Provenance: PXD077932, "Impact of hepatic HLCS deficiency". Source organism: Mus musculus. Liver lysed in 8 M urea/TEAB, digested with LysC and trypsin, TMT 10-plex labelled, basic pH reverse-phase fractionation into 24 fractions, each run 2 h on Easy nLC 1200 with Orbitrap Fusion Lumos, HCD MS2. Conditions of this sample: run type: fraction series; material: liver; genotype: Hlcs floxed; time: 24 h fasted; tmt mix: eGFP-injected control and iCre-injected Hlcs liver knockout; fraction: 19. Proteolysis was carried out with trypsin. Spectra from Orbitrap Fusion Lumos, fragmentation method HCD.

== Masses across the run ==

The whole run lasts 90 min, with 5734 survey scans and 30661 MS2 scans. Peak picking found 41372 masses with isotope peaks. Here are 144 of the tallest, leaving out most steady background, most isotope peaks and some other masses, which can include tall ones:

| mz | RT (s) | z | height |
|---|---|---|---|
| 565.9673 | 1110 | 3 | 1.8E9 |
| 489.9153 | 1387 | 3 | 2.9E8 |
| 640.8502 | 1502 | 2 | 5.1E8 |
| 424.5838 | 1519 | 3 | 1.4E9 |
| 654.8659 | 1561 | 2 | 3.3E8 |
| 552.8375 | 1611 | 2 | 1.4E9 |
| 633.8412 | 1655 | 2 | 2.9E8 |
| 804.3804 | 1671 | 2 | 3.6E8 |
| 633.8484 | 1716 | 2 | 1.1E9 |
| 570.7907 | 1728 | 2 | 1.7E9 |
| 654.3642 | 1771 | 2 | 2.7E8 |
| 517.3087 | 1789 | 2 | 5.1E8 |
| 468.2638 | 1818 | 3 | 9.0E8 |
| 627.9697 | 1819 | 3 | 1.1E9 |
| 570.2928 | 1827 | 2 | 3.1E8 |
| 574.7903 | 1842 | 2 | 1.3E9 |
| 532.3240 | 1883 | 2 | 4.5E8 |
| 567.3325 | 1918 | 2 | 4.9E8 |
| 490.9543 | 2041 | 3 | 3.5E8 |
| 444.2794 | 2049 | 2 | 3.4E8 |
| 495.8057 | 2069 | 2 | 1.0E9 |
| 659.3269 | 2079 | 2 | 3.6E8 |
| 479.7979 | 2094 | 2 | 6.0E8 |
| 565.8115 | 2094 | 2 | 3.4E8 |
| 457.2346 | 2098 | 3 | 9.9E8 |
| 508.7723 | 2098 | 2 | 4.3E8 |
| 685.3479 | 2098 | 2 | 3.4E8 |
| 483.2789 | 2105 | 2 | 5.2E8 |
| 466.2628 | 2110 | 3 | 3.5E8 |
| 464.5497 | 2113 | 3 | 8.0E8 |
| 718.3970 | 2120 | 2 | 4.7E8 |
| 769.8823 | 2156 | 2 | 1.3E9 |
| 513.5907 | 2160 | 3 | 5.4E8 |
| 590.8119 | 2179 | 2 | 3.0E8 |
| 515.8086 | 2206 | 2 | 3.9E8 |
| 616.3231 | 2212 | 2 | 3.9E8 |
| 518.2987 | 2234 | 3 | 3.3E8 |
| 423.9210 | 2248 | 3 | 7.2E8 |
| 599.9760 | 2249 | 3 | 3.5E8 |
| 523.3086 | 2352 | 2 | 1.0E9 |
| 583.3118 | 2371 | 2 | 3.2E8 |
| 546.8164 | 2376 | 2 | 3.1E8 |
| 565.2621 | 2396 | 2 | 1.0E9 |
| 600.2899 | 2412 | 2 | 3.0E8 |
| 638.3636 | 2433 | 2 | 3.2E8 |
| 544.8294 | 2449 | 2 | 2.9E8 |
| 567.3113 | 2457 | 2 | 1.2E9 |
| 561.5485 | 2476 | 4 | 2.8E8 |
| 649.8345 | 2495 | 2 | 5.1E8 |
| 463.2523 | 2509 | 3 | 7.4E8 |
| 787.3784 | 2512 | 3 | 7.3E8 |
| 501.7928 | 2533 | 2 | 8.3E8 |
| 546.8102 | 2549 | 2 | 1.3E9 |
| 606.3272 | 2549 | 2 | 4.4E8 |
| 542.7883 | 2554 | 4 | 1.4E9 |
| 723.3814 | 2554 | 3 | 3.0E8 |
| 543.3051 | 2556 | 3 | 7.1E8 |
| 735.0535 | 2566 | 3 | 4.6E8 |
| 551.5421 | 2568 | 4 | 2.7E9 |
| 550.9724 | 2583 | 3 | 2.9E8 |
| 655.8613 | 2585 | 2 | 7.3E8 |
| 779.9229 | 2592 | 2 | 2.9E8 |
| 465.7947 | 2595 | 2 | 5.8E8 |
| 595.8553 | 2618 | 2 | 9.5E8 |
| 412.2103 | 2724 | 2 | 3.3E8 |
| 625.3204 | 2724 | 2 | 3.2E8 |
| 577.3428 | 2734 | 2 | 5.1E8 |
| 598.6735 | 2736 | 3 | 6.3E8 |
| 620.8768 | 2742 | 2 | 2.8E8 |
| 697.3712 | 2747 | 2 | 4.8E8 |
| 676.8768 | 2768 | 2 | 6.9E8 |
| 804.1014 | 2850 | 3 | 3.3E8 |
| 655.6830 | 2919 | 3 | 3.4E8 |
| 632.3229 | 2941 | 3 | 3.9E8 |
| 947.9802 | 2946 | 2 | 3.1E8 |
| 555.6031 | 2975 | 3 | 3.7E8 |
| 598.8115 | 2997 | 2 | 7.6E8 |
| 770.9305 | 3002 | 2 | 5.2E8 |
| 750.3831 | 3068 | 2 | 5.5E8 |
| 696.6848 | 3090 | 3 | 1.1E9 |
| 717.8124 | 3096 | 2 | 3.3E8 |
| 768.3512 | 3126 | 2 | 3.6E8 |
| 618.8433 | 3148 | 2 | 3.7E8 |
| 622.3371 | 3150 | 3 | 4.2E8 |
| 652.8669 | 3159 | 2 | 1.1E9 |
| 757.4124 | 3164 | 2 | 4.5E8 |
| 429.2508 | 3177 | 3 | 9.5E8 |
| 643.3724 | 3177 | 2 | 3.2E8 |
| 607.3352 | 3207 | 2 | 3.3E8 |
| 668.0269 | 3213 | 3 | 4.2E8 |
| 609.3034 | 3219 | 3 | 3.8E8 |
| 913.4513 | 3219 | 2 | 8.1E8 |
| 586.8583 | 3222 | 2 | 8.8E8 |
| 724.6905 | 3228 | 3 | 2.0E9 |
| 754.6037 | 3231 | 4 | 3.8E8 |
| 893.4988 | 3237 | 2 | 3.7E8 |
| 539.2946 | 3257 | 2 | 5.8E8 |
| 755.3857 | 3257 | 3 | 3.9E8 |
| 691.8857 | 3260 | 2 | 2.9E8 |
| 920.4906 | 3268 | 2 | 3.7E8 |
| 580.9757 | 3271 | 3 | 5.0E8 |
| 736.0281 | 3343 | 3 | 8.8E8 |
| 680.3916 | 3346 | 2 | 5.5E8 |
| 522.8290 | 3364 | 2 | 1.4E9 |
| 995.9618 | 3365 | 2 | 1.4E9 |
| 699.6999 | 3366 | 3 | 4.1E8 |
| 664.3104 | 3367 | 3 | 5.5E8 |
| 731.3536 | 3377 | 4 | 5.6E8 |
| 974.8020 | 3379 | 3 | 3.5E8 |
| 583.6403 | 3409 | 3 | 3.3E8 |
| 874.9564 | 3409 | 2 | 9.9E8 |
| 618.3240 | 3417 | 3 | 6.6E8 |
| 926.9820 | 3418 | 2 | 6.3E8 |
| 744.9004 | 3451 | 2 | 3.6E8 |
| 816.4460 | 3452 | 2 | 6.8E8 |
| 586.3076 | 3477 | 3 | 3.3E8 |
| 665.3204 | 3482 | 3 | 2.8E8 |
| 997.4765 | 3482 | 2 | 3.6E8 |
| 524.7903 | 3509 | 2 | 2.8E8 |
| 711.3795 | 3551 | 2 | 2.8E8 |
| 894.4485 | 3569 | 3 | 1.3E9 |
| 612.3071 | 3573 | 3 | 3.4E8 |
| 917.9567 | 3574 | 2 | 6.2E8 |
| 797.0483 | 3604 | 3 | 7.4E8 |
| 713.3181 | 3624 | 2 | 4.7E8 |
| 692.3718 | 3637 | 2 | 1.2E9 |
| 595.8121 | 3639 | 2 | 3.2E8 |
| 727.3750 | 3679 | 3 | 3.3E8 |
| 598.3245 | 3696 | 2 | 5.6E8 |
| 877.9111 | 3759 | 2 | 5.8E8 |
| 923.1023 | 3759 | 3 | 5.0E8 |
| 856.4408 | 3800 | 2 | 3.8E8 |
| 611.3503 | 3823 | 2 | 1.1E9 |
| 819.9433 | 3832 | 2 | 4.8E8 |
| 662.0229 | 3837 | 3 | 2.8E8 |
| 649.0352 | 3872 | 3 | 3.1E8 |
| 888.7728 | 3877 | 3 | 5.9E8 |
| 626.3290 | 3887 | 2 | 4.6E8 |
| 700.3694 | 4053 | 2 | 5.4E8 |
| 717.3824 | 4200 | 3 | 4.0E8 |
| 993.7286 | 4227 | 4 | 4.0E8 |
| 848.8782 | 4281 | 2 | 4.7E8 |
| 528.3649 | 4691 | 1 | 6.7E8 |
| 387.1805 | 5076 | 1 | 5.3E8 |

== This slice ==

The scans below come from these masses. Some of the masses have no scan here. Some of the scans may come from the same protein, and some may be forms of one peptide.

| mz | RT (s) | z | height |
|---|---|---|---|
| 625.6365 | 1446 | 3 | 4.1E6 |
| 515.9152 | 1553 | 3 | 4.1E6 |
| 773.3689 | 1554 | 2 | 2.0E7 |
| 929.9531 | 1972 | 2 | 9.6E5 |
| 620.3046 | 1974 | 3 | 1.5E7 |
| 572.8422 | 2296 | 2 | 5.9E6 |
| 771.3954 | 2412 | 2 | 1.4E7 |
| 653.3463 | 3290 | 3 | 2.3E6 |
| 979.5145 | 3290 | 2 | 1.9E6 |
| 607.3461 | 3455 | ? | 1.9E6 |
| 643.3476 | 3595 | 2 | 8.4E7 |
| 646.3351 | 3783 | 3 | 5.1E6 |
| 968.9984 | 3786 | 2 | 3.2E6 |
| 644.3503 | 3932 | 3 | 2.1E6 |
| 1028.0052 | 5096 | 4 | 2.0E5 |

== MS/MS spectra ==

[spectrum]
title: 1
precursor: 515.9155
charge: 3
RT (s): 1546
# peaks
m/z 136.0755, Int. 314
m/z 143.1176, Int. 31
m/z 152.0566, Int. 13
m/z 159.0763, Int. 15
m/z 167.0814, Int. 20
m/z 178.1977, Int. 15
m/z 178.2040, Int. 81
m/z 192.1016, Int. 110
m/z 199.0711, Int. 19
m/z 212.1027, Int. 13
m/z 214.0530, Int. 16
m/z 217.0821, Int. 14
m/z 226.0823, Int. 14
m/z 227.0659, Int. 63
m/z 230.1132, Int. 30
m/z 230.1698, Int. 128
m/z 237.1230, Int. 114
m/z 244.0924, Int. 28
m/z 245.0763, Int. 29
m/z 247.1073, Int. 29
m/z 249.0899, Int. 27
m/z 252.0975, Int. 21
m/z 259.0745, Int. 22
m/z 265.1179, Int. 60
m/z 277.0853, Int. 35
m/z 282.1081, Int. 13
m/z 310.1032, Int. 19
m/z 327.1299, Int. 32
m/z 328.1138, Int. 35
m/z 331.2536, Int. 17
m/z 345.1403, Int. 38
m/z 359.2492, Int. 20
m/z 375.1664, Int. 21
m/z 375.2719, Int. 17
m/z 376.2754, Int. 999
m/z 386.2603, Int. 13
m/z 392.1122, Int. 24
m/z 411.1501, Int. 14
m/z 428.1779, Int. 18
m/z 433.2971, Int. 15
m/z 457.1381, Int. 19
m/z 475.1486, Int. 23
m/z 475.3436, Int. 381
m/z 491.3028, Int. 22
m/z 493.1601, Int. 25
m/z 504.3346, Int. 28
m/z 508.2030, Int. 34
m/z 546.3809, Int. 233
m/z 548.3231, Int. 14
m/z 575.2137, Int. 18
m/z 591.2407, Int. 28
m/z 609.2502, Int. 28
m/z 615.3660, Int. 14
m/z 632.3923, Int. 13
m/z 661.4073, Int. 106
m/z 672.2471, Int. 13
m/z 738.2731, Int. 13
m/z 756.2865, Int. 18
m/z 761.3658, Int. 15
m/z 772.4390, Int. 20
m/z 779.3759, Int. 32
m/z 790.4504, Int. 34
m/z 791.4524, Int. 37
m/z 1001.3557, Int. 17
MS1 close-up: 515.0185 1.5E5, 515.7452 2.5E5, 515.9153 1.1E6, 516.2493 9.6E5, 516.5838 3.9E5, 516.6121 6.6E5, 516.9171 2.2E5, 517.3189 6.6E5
Rank 1: YTQDTM(+15.99)EDAVK(+229.16) (0.99)
Peak identities:
* 136.08 = imm. Y
* 199.07 = internal DT-H2O
* 212.10 = internal TQ-H2O
* 217.08 = internal DT
* 227.07 = internal ED-H2O
* 230.11 = internal TQ
* 230.17 = intact tag
* 237.12 = a2
* 244.09 = internal QD
* 245.08 = internal ED
* 247.11 = b2-H2O
* 249.09 = internal TM(+15.99)
* 259.07 = internal M(+15.99)E-H2O
* 265.12 = b2
* 277.09 = internal M(+15.99)E
* 327.13 = internal TQD-H2O
* 345.14 = internal TQD
* 359.25 = y1-NH3
* 375.17 = b3-H2O
* 376.28 = y1
* 392.11 = internal M(+15.99)ED
* 475.34 = y2
* 493.16 = internal DTM(+15.99)E
* 508.20 = b4
* 546.38 = y3
* 591.24 = b5-H2O
* 609.25 = b5
* 661.41 = y4
* 738.27 = b6-H2O
* 756.29 = b6
* 772.44 = y5-H2O
* 790.45 = y5

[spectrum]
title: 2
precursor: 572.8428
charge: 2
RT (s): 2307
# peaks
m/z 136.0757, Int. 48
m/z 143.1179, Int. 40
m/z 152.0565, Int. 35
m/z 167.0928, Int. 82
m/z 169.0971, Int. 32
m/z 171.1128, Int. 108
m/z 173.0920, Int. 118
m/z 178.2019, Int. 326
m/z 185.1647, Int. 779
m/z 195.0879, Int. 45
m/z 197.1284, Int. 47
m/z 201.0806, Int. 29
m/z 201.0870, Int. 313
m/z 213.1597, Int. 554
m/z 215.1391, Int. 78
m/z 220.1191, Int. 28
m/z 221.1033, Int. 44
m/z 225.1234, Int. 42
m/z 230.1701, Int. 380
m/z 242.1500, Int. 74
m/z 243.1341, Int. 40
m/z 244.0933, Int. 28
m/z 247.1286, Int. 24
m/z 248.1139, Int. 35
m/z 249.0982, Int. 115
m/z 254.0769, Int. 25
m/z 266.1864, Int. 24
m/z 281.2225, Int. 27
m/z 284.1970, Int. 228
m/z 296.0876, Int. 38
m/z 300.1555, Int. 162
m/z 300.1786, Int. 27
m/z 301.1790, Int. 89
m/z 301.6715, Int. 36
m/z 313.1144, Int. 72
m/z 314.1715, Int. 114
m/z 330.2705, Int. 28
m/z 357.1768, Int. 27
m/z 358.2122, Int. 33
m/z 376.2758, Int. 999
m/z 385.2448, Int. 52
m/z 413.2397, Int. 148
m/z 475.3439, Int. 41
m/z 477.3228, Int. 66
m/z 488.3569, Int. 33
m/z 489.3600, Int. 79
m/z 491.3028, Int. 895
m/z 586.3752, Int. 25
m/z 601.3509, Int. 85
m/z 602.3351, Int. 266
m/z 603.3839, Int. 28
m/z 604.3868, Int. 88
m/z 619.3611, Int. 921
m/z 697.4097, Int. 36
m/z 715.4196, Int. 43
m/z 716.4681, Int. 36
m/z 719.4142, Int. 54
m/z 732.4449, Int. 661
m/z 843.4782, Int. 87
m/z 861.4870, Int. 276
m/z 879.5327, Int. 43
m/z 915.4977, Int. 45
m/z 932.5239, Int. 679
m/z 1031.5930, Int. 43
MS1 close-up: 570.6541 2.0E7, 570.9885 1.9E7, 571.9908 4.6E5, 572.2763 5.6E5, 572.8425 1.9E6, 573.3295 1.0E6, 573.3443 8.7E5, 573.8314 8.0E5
Rank 1: IVAELQDK(+229.16) (0.99)
Peak identities:
* 143.12 = internal VA-CO
* 171.11 = internal VA
* 173.09 = internal AE-CO
* 185.16 = a2
* 201.09 = internal AE
* 213.16 = b2
* 215.14 = internal EL-CO
* 225.12 = internal EL-H2O
* 230.17 = intact tag
* 242.15 = internal LQ
* 243.13 = internal EL
* 244.09 = internal QD
* 266.19 = b3-H2O
* 284.20 = b3
* 300.16 = internal VAE
* 314.17 = internal AEL
* 357.18 = internal LQD
* 358.21 = y4-NH3++
* 376.28 = y1
* 385.24 = a4
* 413.24 = b4
* 491.30 = y2
* 601.35 = y3-H2O
* 602.34 = y3-NH3
* 619.36 = y3
* 715.42 = y4-NH3
* 732.44 = y4
* 843.48 = y5-H2O
* 861.49 = y5
* 915.50 = y6-NH3
* 932.52 = y6
* 1031.59 = y7

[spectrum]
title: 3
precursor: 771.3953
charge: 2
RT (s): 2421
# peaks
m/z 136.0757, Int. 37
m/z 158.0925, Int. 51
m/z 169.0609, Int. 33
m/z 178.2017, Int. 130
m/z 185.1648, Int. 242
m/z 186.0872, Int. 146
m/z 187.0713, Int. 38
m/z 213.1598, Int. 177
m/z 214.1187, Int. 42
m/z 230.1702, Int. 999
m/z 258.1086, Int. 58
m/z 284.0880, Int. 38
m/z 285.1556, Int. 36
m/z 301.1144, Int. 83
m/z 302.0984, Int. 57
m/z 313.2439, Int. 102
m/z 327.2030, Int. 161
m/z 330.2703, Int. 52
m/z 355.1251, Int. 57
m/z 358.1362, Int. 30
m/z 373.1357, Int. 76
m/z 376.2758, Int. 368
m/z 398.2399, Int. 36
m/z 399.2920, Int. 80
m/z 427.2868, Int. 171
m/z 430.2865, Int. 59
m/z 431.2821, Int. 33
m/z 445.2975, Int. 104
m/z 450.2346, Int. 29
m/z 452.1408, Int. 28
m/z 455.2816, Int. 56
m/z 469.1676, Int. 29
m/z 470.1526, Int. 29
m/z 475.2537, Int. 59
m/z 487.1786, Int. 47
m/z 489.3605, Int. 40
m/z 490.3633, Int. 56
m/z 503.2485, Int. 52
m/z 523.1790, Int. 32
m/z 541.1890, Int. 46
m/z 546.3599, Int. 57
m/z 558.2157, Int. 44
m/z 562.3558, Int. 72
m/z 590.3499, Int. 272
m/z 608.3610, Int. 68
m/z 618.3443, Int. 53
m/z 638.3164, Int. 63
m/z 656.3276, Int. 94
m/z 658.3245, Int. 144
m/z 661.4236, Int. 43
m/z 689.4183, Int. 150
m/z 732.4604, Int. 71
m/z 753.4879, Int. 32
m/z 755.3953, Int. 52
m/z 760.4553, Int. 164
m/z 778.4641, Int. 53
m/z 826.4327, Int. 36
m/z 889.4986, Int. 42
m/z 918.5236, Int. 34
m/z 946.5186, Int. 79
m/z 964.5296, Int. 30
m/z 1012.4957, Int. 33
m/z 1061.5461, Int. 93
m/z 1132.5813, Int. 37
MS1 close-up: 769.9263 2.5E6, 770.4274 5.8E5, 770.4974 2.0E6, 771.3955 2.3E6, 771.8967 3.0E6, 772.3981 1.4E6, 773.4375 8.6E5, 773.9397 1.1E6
Rank 1: not identified

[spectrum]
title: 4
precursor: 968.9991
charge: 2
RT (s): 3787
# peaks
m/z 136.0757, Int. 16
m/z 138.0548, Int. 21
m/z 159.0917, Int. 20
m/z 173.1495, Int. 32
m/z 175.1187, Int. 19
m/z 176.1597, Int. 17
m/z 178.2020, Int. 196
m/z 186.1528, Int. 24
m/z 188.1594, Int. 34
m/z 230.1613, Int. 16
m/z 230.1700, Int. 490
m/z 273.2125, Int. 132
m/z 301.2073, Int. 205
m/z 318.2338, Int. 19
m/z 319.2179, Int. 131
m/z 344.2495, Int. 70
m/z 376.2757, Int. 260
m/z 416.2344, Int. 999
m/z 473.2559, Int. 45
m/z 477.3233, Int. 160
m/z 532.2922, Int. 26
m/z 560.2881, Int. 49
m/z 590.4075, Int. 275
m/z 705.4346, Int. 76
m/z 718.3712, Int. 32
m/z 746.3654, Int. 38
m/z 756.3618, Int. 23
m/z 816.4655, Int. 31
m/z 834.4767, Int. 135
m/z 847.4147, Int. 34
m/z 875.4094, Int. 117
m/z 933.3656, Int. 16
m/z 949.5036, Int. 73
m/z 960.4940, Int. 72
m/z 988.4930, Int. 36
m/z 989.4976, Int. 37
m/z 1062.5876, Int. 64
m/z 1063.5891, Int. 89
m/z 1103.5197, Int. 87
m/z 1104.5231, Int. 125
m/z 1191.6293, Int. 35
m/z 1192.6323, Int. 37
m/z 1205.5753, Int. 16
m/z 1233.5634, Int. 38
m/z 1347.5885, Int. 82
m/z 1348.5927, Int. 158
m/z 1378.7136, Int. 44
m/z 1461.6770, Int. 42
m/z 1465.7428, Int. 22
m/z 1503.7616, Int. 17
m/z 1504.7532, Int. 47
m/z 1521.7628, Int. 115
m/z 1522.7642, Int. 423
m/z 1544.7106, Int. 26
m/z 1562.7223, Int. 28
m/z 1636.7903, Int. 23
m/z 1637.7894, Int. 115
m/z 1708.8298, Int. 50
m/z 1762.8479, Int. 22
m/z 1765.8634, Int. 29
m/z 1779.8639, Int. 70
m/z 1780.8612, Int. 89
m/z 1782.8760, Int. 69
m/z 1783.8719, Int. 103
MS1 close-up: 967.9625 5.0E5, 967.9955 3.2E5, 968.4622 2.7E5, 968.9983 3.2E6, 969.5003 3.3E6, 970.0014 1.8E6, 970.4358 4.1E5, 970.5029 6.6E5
Rank 1: (+229.16)-AN(+0.98)GSWELDEDLTK(+229.16) (0.99)
Peak identities:
* 159.09 = imm. W
* 230.17 = intact tag
* 273.21 = a1
* 301.21 = b1
* 376.28 = y1
* 416.23 = b2
* 473.26 = b3
* 477.32 = y2
* 532.29 = a4
* 560.29 = b4
* 590.41 = y3
* 705.43 = y4
* 718.37 = a5
* 746.37 = b5
* 816.47 = y5-H2O
* 834.48 = y5
* 847.41 = a6
* 875.41 = b6
* 949.50 = y6
* 960.49 = prec-NH3++
* 988.49 = b7
* 989.50 = b7 isotope
* 1062.59 = y7
* 1103.52 = b8
* 1191.63 = y8
* 1192.63 = y8 isotope
* 1347.59 = b10
* 1503.76 = y11-H2O
* 1521.76 = y11
* 1636.79 = y12

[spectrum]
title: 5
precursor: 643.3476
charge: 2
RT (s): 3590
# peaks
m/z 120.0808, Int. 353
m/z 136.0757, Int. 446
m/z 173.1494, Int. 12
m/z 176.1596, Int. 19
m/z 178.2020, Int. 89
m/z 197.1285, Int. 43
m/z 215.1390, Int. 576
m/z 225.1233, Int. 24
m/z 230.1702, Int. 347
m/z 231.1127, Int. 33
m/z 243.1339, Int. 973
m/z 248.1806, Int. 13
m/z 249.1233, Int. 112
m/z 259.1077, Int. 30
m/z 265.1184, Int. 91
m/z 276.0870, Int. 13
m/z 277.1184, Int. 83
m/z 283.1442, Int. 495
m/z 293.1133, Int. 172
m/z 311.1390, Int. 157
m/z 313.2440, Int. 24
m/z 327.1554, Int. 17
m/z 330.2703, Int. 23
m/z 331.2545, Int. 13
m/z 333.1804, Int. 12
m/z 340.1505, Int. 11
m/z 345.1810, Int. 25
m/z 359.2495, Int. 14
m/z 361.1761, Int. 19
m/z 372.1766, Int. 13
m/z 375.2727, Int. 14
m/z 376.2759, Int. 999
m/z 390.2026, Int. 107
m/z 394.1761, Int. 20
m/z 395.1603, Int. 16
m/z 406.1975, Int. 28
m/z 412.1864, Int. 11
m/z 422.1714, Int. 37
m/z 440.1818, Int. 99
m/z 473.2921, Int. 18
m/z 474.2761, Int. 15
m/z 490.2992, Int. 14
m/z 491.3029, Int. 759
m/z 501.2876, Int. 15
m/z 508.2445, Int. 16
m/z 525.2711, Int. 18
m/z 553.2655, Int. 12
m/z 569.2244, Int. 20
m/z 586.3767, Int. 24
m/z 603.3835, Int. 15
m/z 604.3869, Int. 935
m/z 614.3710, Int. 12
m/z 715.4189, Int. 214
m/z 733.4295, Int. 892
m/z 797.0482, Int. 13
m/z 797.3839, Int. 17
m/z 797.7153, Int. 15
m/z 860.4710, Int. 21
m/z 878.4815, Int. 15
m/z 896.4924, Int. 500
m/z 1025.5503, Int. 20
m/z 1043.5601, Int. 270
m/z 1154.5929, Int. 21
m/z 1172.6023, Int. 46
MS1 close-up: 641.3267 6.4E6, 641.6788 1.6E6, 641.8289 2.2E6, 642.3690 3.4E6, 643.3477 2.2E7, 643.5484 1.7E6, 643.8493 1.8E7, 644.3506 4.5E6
Rank 1: IEFYELDK(+229.16) (0.99)
Peak identities:
* 120.08 = imm. F
* 136.08 = imm. Y
* 215.14 = a2
* 225.12 = b2-H2O
* 230.17 = intact tag
* 243.13 = b2
* 249.12 = internal EF-CO
* 259.11 = internal EF-H2O
* 265.12 = internal YE-CO
* 277.12 = internal EF
* 283.14 = internal FY-CO
* 293.11 = internal YE
* 311.14 = internal FY
* 359.25 = y1-NH3
* 376.28 = y1
* 390.20 = b3
* 406.20 = internal YEL
* 422.17 = internal EFY-H2O
* 440.18 = internal EFY
* 473.29 = y2-H2O
* 474.28 = y2-NH3
* 491.30 = y2
* 525.27 = a4
* 553.27 = b4
* 569.22 = internal EFYE
* 586.38 = y3-H2O
* 604.39 = y3
* 715.42 = y4-H2O
* 733.43 = y4
* 878.48 = y5-H2O
* 896.49 = y5
* 1025.55 = y6-H2O
* 1043.56 = y6
* 1154.59 = y7-H2O
* 1172.60 = y7

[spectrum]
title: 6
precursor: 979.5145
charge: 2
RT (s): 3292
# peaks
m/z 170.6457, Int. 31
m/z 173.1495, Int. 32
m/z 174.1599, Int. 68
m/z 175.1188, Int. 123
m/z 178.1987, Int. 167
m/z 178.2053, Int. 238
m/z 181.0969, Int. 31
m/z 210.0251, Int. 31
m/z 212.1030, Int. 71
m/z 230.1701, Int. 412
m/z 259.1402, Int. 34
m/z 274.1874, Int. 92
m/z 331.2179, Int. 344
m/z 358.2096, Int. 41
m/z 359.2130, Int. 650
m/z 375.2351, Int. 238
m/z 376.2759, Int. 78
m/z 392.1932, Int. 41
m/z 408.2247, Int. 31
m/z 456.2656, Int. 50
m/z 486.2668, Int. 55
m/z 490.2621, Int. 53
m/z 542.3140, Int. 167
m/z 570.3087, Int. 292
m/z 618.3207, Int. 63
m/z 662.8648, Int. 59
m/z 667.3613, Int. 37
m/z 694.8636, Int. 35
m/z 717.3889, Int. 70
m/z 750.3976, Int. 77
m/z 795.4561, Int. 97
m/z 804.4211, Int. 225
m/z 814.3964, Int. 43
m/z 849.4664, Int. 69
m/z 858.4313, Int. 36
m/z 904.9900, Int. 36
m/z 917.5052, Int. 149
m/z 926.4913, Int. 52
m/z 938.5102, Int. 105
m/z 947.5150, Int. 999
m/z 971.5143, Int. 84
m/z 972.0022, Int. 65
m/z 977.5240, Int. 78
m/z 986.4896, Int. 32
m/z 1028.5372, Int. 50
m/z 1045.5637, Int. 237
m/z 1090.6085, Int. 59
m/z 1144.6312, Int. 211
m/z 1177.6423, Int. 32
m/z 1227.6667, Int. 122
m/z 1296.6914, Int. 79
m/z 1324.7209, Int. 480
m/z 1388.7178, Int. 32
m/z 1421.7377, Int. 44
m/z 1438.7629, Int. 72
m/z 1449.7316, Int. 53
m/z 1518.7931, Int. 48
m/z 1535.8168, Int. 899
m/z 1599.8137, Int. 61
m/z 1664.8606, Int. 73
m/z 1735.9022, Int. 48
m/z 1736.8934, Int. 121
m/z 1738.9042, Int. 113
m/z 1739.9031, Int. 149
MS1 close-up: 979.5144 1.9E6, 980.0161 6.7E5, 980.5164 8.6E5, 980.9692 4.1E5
Rank 1: (+229.16)-EPNPM(+15.99)VQLSVQDVTR (0.99)
Peak identities:
* 175.12 = y1
* 230.17 = intact tag
* 259.14 = y2-NH3
* 331.22 = a1
* 358.21 = y3-NH3
* 359.21 = b1
* 375.24 = y3
* 456.27 = b2
* 490.26 = y4
* 542.31 = a3
* 570.31 = b3
* 618.32 = y5
* 662.86 = y12-CH4SO++
* 667.36 = b4
* 694.86 = y12++
* 717.39 = y6
* 750.40 = b5-CH4SO
* 804.42 = y7
* 814.40 = b5
* 849.47 = b6-CH4SO
* 917.51 = y8
* 947.52 = prec-CH4SO++
* 977.52 = b7-CH4SO
* 1028.54 = y9-NH3
* 1045.56 = y9
* 1090.61 = b8-CH4SO
* 1144.63 = y10
* 1177.64 = b9-CH4SO
* 1227.67 = y11-CH4SO
* 1324.72 = y12-CH4SO
* 1388.72 = y12
* 1438.76 = y13-CH4SO
* 1535.82 = y14-CH4SO
* 1599.81 = y14
* 1664.86 = b13-H2O

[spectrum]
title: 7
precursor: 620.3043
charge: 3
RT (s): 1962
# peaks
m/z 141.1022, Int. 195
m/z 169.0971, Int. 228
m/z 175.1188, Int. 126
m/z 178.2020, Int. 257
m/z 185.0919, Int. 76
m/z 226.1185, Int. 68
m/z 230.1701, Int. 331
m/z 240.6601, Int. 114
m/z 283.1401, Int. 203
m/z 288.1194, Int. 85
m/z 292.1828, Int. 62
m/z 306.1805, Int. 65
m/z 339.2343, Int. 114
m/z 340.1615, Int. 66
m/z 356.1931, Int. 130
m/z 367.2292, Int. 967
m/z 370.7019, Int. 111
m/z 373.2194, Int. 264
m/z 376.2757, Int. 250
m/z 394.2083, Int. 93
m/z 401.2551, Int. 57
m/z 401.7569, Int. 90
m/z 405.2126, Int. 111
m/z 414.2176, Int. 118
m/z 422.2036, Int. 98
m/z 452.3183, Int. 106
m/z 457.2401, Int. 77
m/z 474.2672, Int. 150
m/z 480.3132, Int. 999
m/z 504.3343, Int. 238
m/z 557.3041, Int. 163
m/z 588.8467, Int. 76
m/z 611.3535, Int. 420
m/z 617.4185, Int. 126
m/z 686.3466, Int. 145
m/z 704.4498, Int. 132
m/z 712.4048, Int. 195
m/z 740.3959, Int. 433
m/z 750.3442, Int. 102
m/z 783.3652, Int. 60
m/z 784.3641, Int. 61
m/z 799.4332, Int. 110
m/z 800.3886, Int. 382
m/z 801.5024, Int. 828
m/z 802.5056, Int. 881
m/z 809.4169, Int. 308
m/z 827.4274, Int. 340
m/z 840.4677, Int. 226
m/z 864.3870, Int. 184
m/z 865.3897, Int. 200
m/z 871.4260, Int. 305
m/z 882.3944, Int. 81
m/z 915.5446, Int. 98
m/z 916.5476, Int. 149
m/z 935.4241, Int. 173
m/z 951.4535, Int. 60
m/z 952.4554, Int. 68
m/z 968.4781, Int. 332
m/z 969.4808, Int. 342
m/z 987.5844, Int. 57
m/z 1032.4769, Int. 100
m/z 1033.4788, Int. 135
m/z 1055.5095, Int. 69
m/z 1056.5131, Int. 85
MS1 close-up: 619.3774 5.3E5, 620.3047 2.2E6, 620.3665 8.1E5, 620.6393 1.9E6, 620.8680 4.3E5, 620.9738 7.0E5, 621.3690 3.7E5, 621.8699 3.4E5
Rank 1: (+229.16)-HLMESPANEM(+15.99)TPTR (0.99)
Peak identities:
* 141.10 = internal PA-CO
* 169.10 = internal PA
* 175.12 = y1
* 185.09 = internal SP
* 230.17 = intact tag
* 240.66 = b2++
* 283.14 = internal PAN
* 306.18 = b3++
* 339.23 = a1
* 356.19 = y3-NH3
* 367.23 = b1
* 370.70 = b4++
* 373.22 = y3
* 405.21 = b5-H2O++
* 414.22 = b5++
* 452.32 = a2
* 457.24 = y4-NH3
* 474.27 = y4
* 480.31 = b2
* 557.30 = y5-CH4SO
* 611.35 = b3
* 686.35 = y6-CH4SO
* 712.40 = a4
* 740.40 = b4
* 750.34 = y6
* 783.37 = b12-H2O++
* 799.43 = a5
* 800.39 = y7-CH4SO
* 809.42 = b5-H2O
* 827.43 = b5
* 864.39 = y7
* 865.39 = y7 isotope
* 871.43 = y8-CH4SO
* 935.42 = y8
* 968.48 = y9-CH4SO
* 969.48 = y9-CH4SO isotope
* 1032.48 = y9
* 1055.51 = y10-CH4SO
* 1056.51 = y10-CH4SO isotope

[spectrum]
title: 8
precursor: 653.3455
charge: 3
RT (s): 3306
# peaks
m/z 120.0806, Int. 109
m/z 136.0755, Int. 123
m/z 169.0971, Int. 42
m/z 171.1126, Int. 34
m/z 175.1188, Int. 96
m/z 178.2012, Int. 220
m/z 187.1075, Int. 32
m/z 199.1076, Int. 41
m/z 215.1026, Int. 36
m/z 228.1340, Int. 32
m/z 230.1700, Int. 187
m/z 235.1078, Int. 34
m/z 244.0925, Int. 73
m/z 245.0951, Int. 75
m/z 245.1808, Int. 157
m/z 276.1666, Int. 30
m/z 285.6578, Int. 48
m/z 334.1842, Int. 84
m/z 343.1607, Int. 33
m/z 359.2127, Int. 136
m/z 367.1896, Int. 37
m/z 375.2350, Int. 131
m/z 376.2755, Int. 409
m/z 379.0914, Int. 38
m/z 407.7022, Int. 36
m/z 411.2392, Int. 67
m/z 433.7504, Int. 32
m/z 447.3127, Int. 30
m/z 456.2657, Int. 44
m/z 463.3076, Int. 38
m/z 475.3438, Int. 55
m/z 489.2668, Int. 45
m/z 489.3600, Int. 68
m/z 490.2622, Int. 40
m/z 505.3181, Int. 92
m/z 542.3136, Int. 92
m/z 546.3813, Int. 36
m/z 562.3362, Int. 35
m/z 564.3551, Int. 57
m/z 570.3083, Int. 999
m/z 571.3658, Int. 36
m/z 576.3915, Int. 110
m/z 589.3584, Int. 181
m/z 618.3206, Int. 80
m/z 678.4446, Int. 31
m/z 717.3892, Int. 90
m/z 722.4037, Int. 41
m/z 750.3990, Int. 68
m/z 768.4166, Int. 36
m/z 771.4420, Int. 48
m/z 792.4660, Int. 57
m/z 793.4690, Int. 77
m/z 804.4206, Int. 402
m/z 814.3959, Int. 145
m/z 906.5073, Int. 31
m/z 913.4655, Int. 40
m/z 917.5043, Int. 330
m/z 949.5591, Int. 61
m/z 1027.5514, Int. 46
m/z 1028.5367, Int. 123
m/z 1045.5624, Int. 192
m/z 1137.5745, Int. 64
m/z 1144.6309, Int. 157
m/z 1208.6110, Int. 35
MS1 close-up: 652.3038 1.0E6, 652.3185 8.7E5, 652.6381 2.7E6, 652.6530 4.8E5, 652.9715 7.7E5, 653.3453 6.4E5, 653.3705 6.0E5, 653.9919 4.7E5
The same neutral mass as scan 6, in a different charge state and at about the same time. Shared peaks include scan 6's y3, y4, y5, y6, y7, y8, y9 and y10.
Rank 1: (+229.16)-EPNPM(+15.99)VQLSVQDVTR (0.99)
Peak identities:
* 169.10 = internal SV-H2O
* 175.12 = y1
* 187.11 = internal SV
* 215.10 = internal DV
* 228.13 = internal VQ
* 230.17 = intact tag
* 244.09 = internal QD
* 245.10 = internal PM(+15.99)
* 276.17 = y2
* 343.16 = internal VQD
* 359.21 = b1
* 375.24 = y3
* 456.27 = b2
* 490.26 = y4
* 542.31 = a3
* 570.31 = b3
* 618.32 = y5
* 717.39 = y6
* 750.40 = b5-CH4SO
* 804.42 = y7
* 814.40 = b5
* 913.47 = b6
* 917.50 = y8
* 1027.55 = y9-H2O
* 1028.54 = y9-NH3
* 1045.56 = y9
* 1137.57 = b8-NH3
* 1144.63 = y10

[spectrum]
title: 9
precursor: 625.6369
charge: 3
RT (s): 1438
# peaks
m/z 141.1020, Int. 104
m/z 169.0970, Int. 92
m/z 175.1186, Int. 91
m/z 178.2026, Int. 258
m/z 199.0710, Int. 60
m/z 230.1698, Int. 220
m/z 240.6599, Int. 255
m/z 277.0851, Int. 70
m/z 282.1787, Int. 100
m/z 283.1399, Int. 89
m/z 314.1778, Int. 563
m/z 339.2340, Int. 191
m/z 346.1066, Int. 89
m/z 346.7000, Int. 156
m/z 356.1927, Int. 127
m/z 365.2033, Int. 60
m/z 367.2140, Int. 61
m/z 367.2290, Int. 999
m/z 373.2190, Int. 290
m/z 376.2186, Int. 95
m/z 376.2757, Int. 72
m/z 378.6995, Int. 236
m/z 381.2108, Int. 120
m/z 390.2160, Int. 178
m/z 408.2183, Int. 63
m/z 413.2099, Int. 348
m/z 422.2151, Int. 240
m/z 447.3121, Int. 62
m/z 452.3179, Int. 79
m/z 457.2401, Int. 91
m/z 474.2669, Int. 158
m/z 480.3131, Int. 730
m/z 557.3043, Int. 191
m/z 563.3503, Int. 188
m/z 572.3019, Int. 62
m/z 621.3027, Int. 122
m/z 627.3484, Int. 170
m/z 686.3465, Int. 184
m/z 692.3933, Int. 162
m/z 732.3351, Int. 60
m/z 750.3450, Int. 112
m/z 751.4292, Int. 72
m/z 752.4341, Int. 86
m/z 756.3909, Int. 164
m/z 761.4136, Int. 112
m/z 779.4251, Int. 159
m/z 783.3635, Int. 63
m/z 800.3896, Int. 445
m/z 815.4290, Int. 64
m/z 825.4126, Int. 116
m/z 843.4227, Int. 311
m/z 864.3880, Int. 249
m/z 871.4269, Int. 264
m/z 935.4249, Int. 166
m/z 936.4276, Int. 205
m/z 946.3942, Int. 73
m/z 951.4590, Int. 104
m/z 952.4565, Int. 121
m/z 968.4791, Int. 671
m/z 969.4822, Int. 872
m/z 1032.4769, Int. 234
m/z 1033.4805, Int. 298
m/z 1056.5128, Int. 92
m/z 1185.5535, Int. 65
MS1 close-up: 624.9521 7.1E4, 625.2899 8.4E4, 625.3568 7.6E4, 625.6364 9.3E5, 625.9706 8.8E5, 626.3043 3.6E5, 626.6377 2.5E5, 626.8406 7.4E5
Compared with scan 7, the neutral mass is about 16.00 Da heavier. Shared peaks include that scan's b2++, y1, y3, y4, y6, y7, y8 and y9. Shifted by that mass, divided by the ion's charge: scan 7's b3 to 627.35, b3++ to 314.18, b4 to 756.39, b4++ to 378.70, b5 to 843.42.
Rank 1: (+229.16)-HLM(+15.99)ESPANEM(+15.99)TPTR (0.99)
Peak identities:
* 141.10 = internal PA-CO
* 169.10 = internal PA
* 175.12 = y1
* 230.17 = intact tag
* 240.66 = b2++
* 277.09 = internal M(+15.99)E
* 283.14 = internal PAN
* 314.18 = b3++
* 339.23 = a1
* 356.19 = y3-NH3
* 367.23 = b1
* 373.22 = y3
* 378.70 = b4++
* 413.21 = b5-H2O++
* 422.22 = b5++
* 452.32 = a2
* 457.24 = y4-NH3
* 474.27 = y4
* 480.31 = b2
* 557.30 = y5-CH4SO
* 563.35 = b3-CH4SO
* 621.30 = y5
* 627.35 = b3
* 686.35 = y6-CH4SO
* 692.39 = b4-CH4SO
* 732.34 = y6-H2O
* 750.35 = y6
* 756.39 = b4
* 779.43 = b5-CH4SO
* 800.39 = y7-CH4SO
* 815.43 = a5
* 825.41 = b5-H2O
* 843.42 = b5
* 864.39 = y7
* 871.43 = y8-CH4SO
* 935.42 = y8
* 968.48 = y9-CH4SO
* 1032.48 = y9
* 1033.48 = y9 isotope

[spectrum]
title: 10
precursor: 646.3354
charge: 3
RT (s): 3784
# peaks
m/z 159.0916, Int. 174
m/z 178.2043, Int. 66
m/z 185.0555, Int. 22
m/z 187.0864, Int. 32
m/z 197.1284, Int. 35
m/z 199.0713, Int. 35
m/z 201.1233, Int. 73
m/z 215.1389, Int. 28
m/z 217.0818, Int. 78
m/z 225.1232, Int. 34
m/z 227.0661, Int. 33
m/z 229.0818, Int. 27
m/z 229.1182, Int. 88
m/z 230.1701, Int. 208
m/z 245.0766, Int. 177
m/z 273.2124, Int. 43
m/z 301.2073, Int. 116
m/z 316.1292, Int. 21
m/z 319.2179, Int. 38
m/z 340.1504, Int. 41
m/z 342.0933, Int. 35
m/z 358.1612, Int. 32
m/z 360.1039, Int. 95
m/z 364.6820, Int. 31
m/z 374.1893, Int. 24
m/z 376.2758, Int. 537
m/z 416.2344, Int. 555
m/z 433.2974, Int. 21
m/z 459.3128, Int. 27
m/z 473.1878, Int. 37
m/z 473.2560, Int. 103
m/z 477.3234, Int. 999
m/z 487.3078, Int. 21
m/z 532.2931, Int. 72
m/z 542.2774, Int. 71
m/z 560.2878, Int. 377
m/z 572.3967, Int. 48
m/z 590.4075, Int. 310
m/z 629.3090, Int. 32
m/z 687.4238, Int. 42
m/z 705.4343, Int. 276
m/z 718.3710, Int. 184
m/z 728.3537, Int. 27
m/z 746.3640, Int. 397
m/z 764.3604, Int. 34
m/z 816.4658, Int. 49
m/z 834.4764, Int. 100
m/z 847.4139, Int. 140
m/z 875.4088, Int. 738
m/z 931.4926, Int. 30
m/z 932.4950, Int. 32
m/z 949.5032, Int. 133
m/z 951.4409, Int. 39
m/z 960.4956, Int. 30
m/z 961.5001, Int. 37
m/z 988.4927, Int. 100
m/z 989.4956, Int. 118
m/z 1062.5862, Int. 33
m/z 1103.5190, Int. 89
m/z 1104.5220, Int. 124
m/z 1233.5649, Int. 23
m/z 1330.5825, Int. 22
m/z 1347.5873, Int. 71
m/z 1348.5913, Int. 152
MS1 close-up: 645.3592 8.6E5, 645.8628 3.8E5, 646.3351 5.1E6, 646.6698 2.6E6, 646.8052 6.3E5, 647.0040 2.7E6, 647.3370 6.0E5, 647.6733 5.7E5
Same neutral mass as scan 4, at another charge and at about the same time. The peaks in common include scan 4's b10, y1, y2, y3, y4, y5, y6 and y7.
Rank 1: (+229.16)-AN(+0.98)GSWELDEDLTK(+229.16) (0.99)
Peak identities:
* 159.09 = imm. W
* 197.13 = internal LT-H2O
* 201.12 = internal LD-CO
* 215.14 = internal LT
* 217.08 = internal DE-CO
* 227.07 = internal DE-H2O
* 229.12 = internal LD
* 230.17 = intact tag
* 245.08 = internal DE
* 273.21 = a1
* 301.21 = b1
* 316.13 = internal WE
* 340.15 = internal ELD-H2O
* 342.09 = internal DED-H2O
* 358.16 = internal ELD
* 360.10 = internal DED
* 376.28 = y1
* 416.23 = b2
* 459.31 = y2-H2O
* 473.19 = internal LDED
* 473.26 = b3
* 477.32 = y2
* 532.29 = a4
* 542.28 = b4-H2O
* 560.29 = b4
* 572.40 = y3-H2O
* 590.41 = y3
* 687.42 = y4-H2O
* 705.43 = y4
* 718.37 = a5
* 728.35 = b5-H2O
* 746.36 = b5
* 816.47 = y5-H2O
* 834.48 = y5
* 847.41 = a6
* 875.41 = b6
* 931.49 = y6-H2O
* 932.50 = y6-H2O isotope
* 949.50 = y6
* 960.50 = a7
* 988.49 = b7
* 989.50 = b7 isotope
* 1062.59 = y7
* 1103.52 = b8
* 1347.59 = b10

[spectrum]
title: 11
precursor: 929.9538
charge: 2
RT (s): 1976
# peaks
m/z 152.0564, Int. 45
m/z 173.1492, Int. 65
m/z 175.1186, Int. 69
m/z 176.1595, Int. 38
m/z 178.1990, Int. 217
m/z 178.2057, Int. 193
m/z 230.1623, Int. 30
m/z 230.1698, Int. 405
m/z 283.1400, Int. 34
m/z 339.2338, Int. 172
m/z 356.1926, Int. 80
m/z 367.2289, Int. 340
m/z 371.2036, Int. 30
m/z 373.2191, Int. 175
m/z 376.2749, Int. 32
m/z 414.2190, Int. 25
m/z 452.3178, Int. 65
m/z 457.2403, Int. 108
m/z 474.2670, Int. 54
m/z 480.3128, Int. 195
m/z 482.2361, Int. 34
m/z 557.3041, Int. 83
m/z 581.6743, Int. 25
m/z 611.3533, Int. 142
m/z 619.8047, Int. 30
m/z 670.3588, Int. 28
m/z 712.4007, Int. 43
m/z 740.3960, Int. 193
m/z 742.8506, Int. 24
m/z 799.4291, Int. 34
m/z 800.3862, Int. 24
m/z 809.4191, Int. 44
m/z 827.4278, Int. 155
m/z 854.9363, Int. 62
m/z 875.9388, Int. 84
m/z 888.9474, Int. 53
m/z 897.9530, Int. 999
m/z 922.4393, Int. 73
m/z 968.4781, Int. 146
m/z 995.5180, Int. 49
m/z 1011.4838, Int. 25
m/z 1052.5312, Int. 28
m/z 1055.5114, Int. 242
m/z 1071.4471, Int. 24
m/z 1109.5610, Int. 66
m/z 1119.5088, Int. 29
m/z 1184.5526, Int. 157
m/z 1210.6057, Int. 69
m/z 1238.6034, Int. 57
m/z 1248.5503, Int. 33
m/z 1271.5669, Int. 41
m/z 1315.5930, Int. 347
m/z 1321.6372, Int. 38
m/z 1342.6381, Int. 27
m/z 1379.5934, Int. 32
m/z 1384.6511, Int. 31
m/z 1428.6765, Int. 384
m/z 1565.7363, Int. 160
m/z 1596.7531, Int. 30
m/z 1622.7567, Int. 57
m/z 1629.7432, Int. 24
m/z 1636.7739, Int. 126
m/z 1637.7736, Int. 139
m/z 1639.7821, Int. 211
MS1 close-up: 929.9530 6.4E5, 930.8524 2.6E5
The same neutral mass as scan 7, in a different charge state and at about the same time. Shared peaks include that scan's b1, b2, b3, b4, b5, y1, y3 and y4.
Rank 1: (+229.16)-HLMESPANEM(+15.99)TPTR (0.99)
Peak identities:
* 175.12 = y1
* 230.17 = intact tag
* 283.14 = internal PAN
* 339.23 = a1
* 356.19 = y3-NH3
* 367.23 = b1
* 373.22 = y3
* 452.32 = a2
* 457.24 = y4-NH3
* 474.27 = y4
* 480.31 = b2
* 557.30 = y5-CH4SO
* 611.35 = b3
* 619.80 = b9++
* 712.40 = a4
* 740.40 = b4
* 799.43 = a5
* 800.39 = y7-CH4SO
* 809.42 = b5-H2O
* 827.43 = b5
* 897.95 = prec-CH4SO++
* 968.48 = y9-CH4SO
* 995.52 = b7
* 1055.51 = y10-CH4SO
* 1109.56 = b8
* 1119.51 = y10
* 1184.55 = y11-CH4SO
* 1210.61 = a9
* 1238.60 = b9
* 1248.55 = y11
* 1315.59 = y12-CH4SO
* 1321.64 = b10-CH4SO
* 1379.59 = y12
* 1428.68 = y13-CH4SO
* 1565.74 = b12-H2O

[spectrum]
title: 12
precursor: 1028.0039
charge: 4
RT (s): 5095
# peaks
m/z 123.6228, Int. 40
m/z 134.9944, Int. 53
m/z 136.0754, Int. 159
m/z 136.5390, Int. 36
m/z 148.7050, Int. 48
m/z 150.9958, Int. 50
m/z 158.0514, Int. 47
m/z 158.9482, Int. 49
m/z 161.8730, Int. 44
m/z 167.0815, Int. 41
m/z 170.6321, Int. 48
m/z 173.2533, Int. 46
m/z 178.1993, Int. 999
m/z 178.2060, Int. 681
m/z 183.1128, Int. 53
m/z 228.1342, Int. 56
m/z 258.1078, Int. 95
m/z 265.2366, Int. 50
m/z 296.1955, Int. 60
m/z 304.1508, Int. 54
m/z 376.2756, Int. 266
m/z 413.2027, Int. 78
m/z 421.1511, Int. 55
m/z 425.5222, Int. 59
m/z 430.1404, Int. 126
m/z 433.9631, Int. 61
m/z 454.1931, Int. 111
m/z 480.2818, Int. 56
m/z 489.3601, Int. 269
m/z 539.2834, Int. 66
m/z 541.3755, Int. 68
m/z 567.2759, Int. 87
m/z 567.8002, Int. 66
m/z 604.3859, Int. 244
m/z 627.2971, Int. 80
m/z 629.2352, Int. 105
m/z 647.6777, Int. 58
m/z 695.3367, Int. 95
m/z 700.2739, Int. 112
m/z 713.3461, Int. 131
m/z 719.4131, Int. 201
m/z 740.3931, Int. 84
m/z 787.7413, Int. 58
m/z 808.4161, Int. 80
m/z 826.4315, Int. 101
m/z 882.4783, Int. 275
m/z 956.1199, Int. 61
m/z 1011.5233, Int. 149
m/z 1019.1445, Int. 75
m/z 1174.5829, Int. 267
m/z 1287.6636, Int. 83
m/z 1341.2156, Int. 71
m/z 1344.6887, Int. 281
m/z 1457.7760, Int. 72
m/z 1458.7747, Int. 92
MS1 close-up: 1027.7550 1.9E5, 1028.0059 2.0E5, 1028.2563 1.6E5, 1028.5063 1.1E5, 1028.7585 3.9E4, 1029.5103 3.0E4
Rank 1: (+229.16)-QDLELPSVEVDPC(+57.02)GDAQAAAEGAVLGLYEYDDLK(+229.16) (0.90)
Peak identities:
* 136.08 = imm. Y
* 228.13 = internal GAV
* 258.11 = internal AEG
* 376.28 = y1
* 413.20 = internal PSVE
* 430.14 = internal DPC(+57.02)G
* 489.36 = y2
* 604.39 = y3
* 627.30 = internal PSVEVD
* 629.24 = internal PC(+57.02)GDAQ
* 719.41 = y4
* 882.48 = y5
* 1011.52 = y6
* 1174.58 = y7
* 1287.66 = y8
* 1344.69 = y9
* 1457.78 = y10
* 1458.77 = y10 isotope

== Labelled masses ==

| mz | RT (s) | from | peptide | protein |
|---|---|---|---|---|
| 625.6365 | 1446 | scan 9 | (+229.16)-HLM(+15.99)ESPANEM(+15.99)TPTR | Lap3 |
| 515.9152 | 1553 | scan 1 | YTQDTM(+15.99)EDAVK(+229.16) | Vwa5a |
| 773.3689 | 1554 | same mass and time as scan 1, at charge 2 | YTQDTM(+15.99)EDAVK(+229.16) | Vwa5a |
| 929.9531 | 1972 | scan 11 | (+229.16)-HLMESPANEM(+15.99)TPTR | Lap3 |
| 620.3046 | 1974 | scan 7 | (+229.16)-HLMESPANEM(+15.99)TPTR | Lap3 |
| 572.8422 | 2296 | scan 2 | IVAELQDK(+229.16) | Vwa5a |
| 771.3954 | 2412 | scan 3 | not assigned | - |
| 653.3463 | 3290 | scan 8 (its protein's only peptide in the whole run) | (+229.16)-EPNPM(+15.99)VQLSVQDVTR | Esyt1 (rests on one peptide) |
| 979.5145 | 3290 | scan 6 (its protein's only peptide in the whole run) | (+229.16)-EPNPM(+15.99)VQLSVQDVTR | Esyt1 (rests on one peptide) |
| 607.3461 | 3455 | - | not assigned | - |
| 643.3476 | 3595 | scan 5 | IEFYELDK(+229.16) | Pmm2 |
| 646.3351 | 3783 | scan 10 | (+229.16)-AN(+0.98)GSWELDEDLTK(+229.16) | Vwa5a |
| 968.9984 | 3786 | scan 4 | (+229.16)-AN(+0.98)GSWELDEDLTK(+229.16) | Vwa5a |
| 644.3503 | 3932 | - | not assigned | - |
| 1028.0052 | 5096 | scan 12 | (+229.16)-QDLELPSVEVDPC(+57.02)GDAQAAAEGAVLGLYEYDDLK(+229.16) | Lap3 |

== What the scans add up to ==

- Scans 1, 2, 4 and 10: 3 peptides of von Willebrand factor A domain-containing protein 5A (Vwa5a, Q99KC8). These scans cover residues 73-80, 345-355 and 697-709 of its 793 residues.
- Scans 7, 9, 11 and 12: 2 peptides of Cytosol aminopeptidase (Lap3, Q9CPY7). These scans cover residues 133-166 and 201-214 of its 519 residues.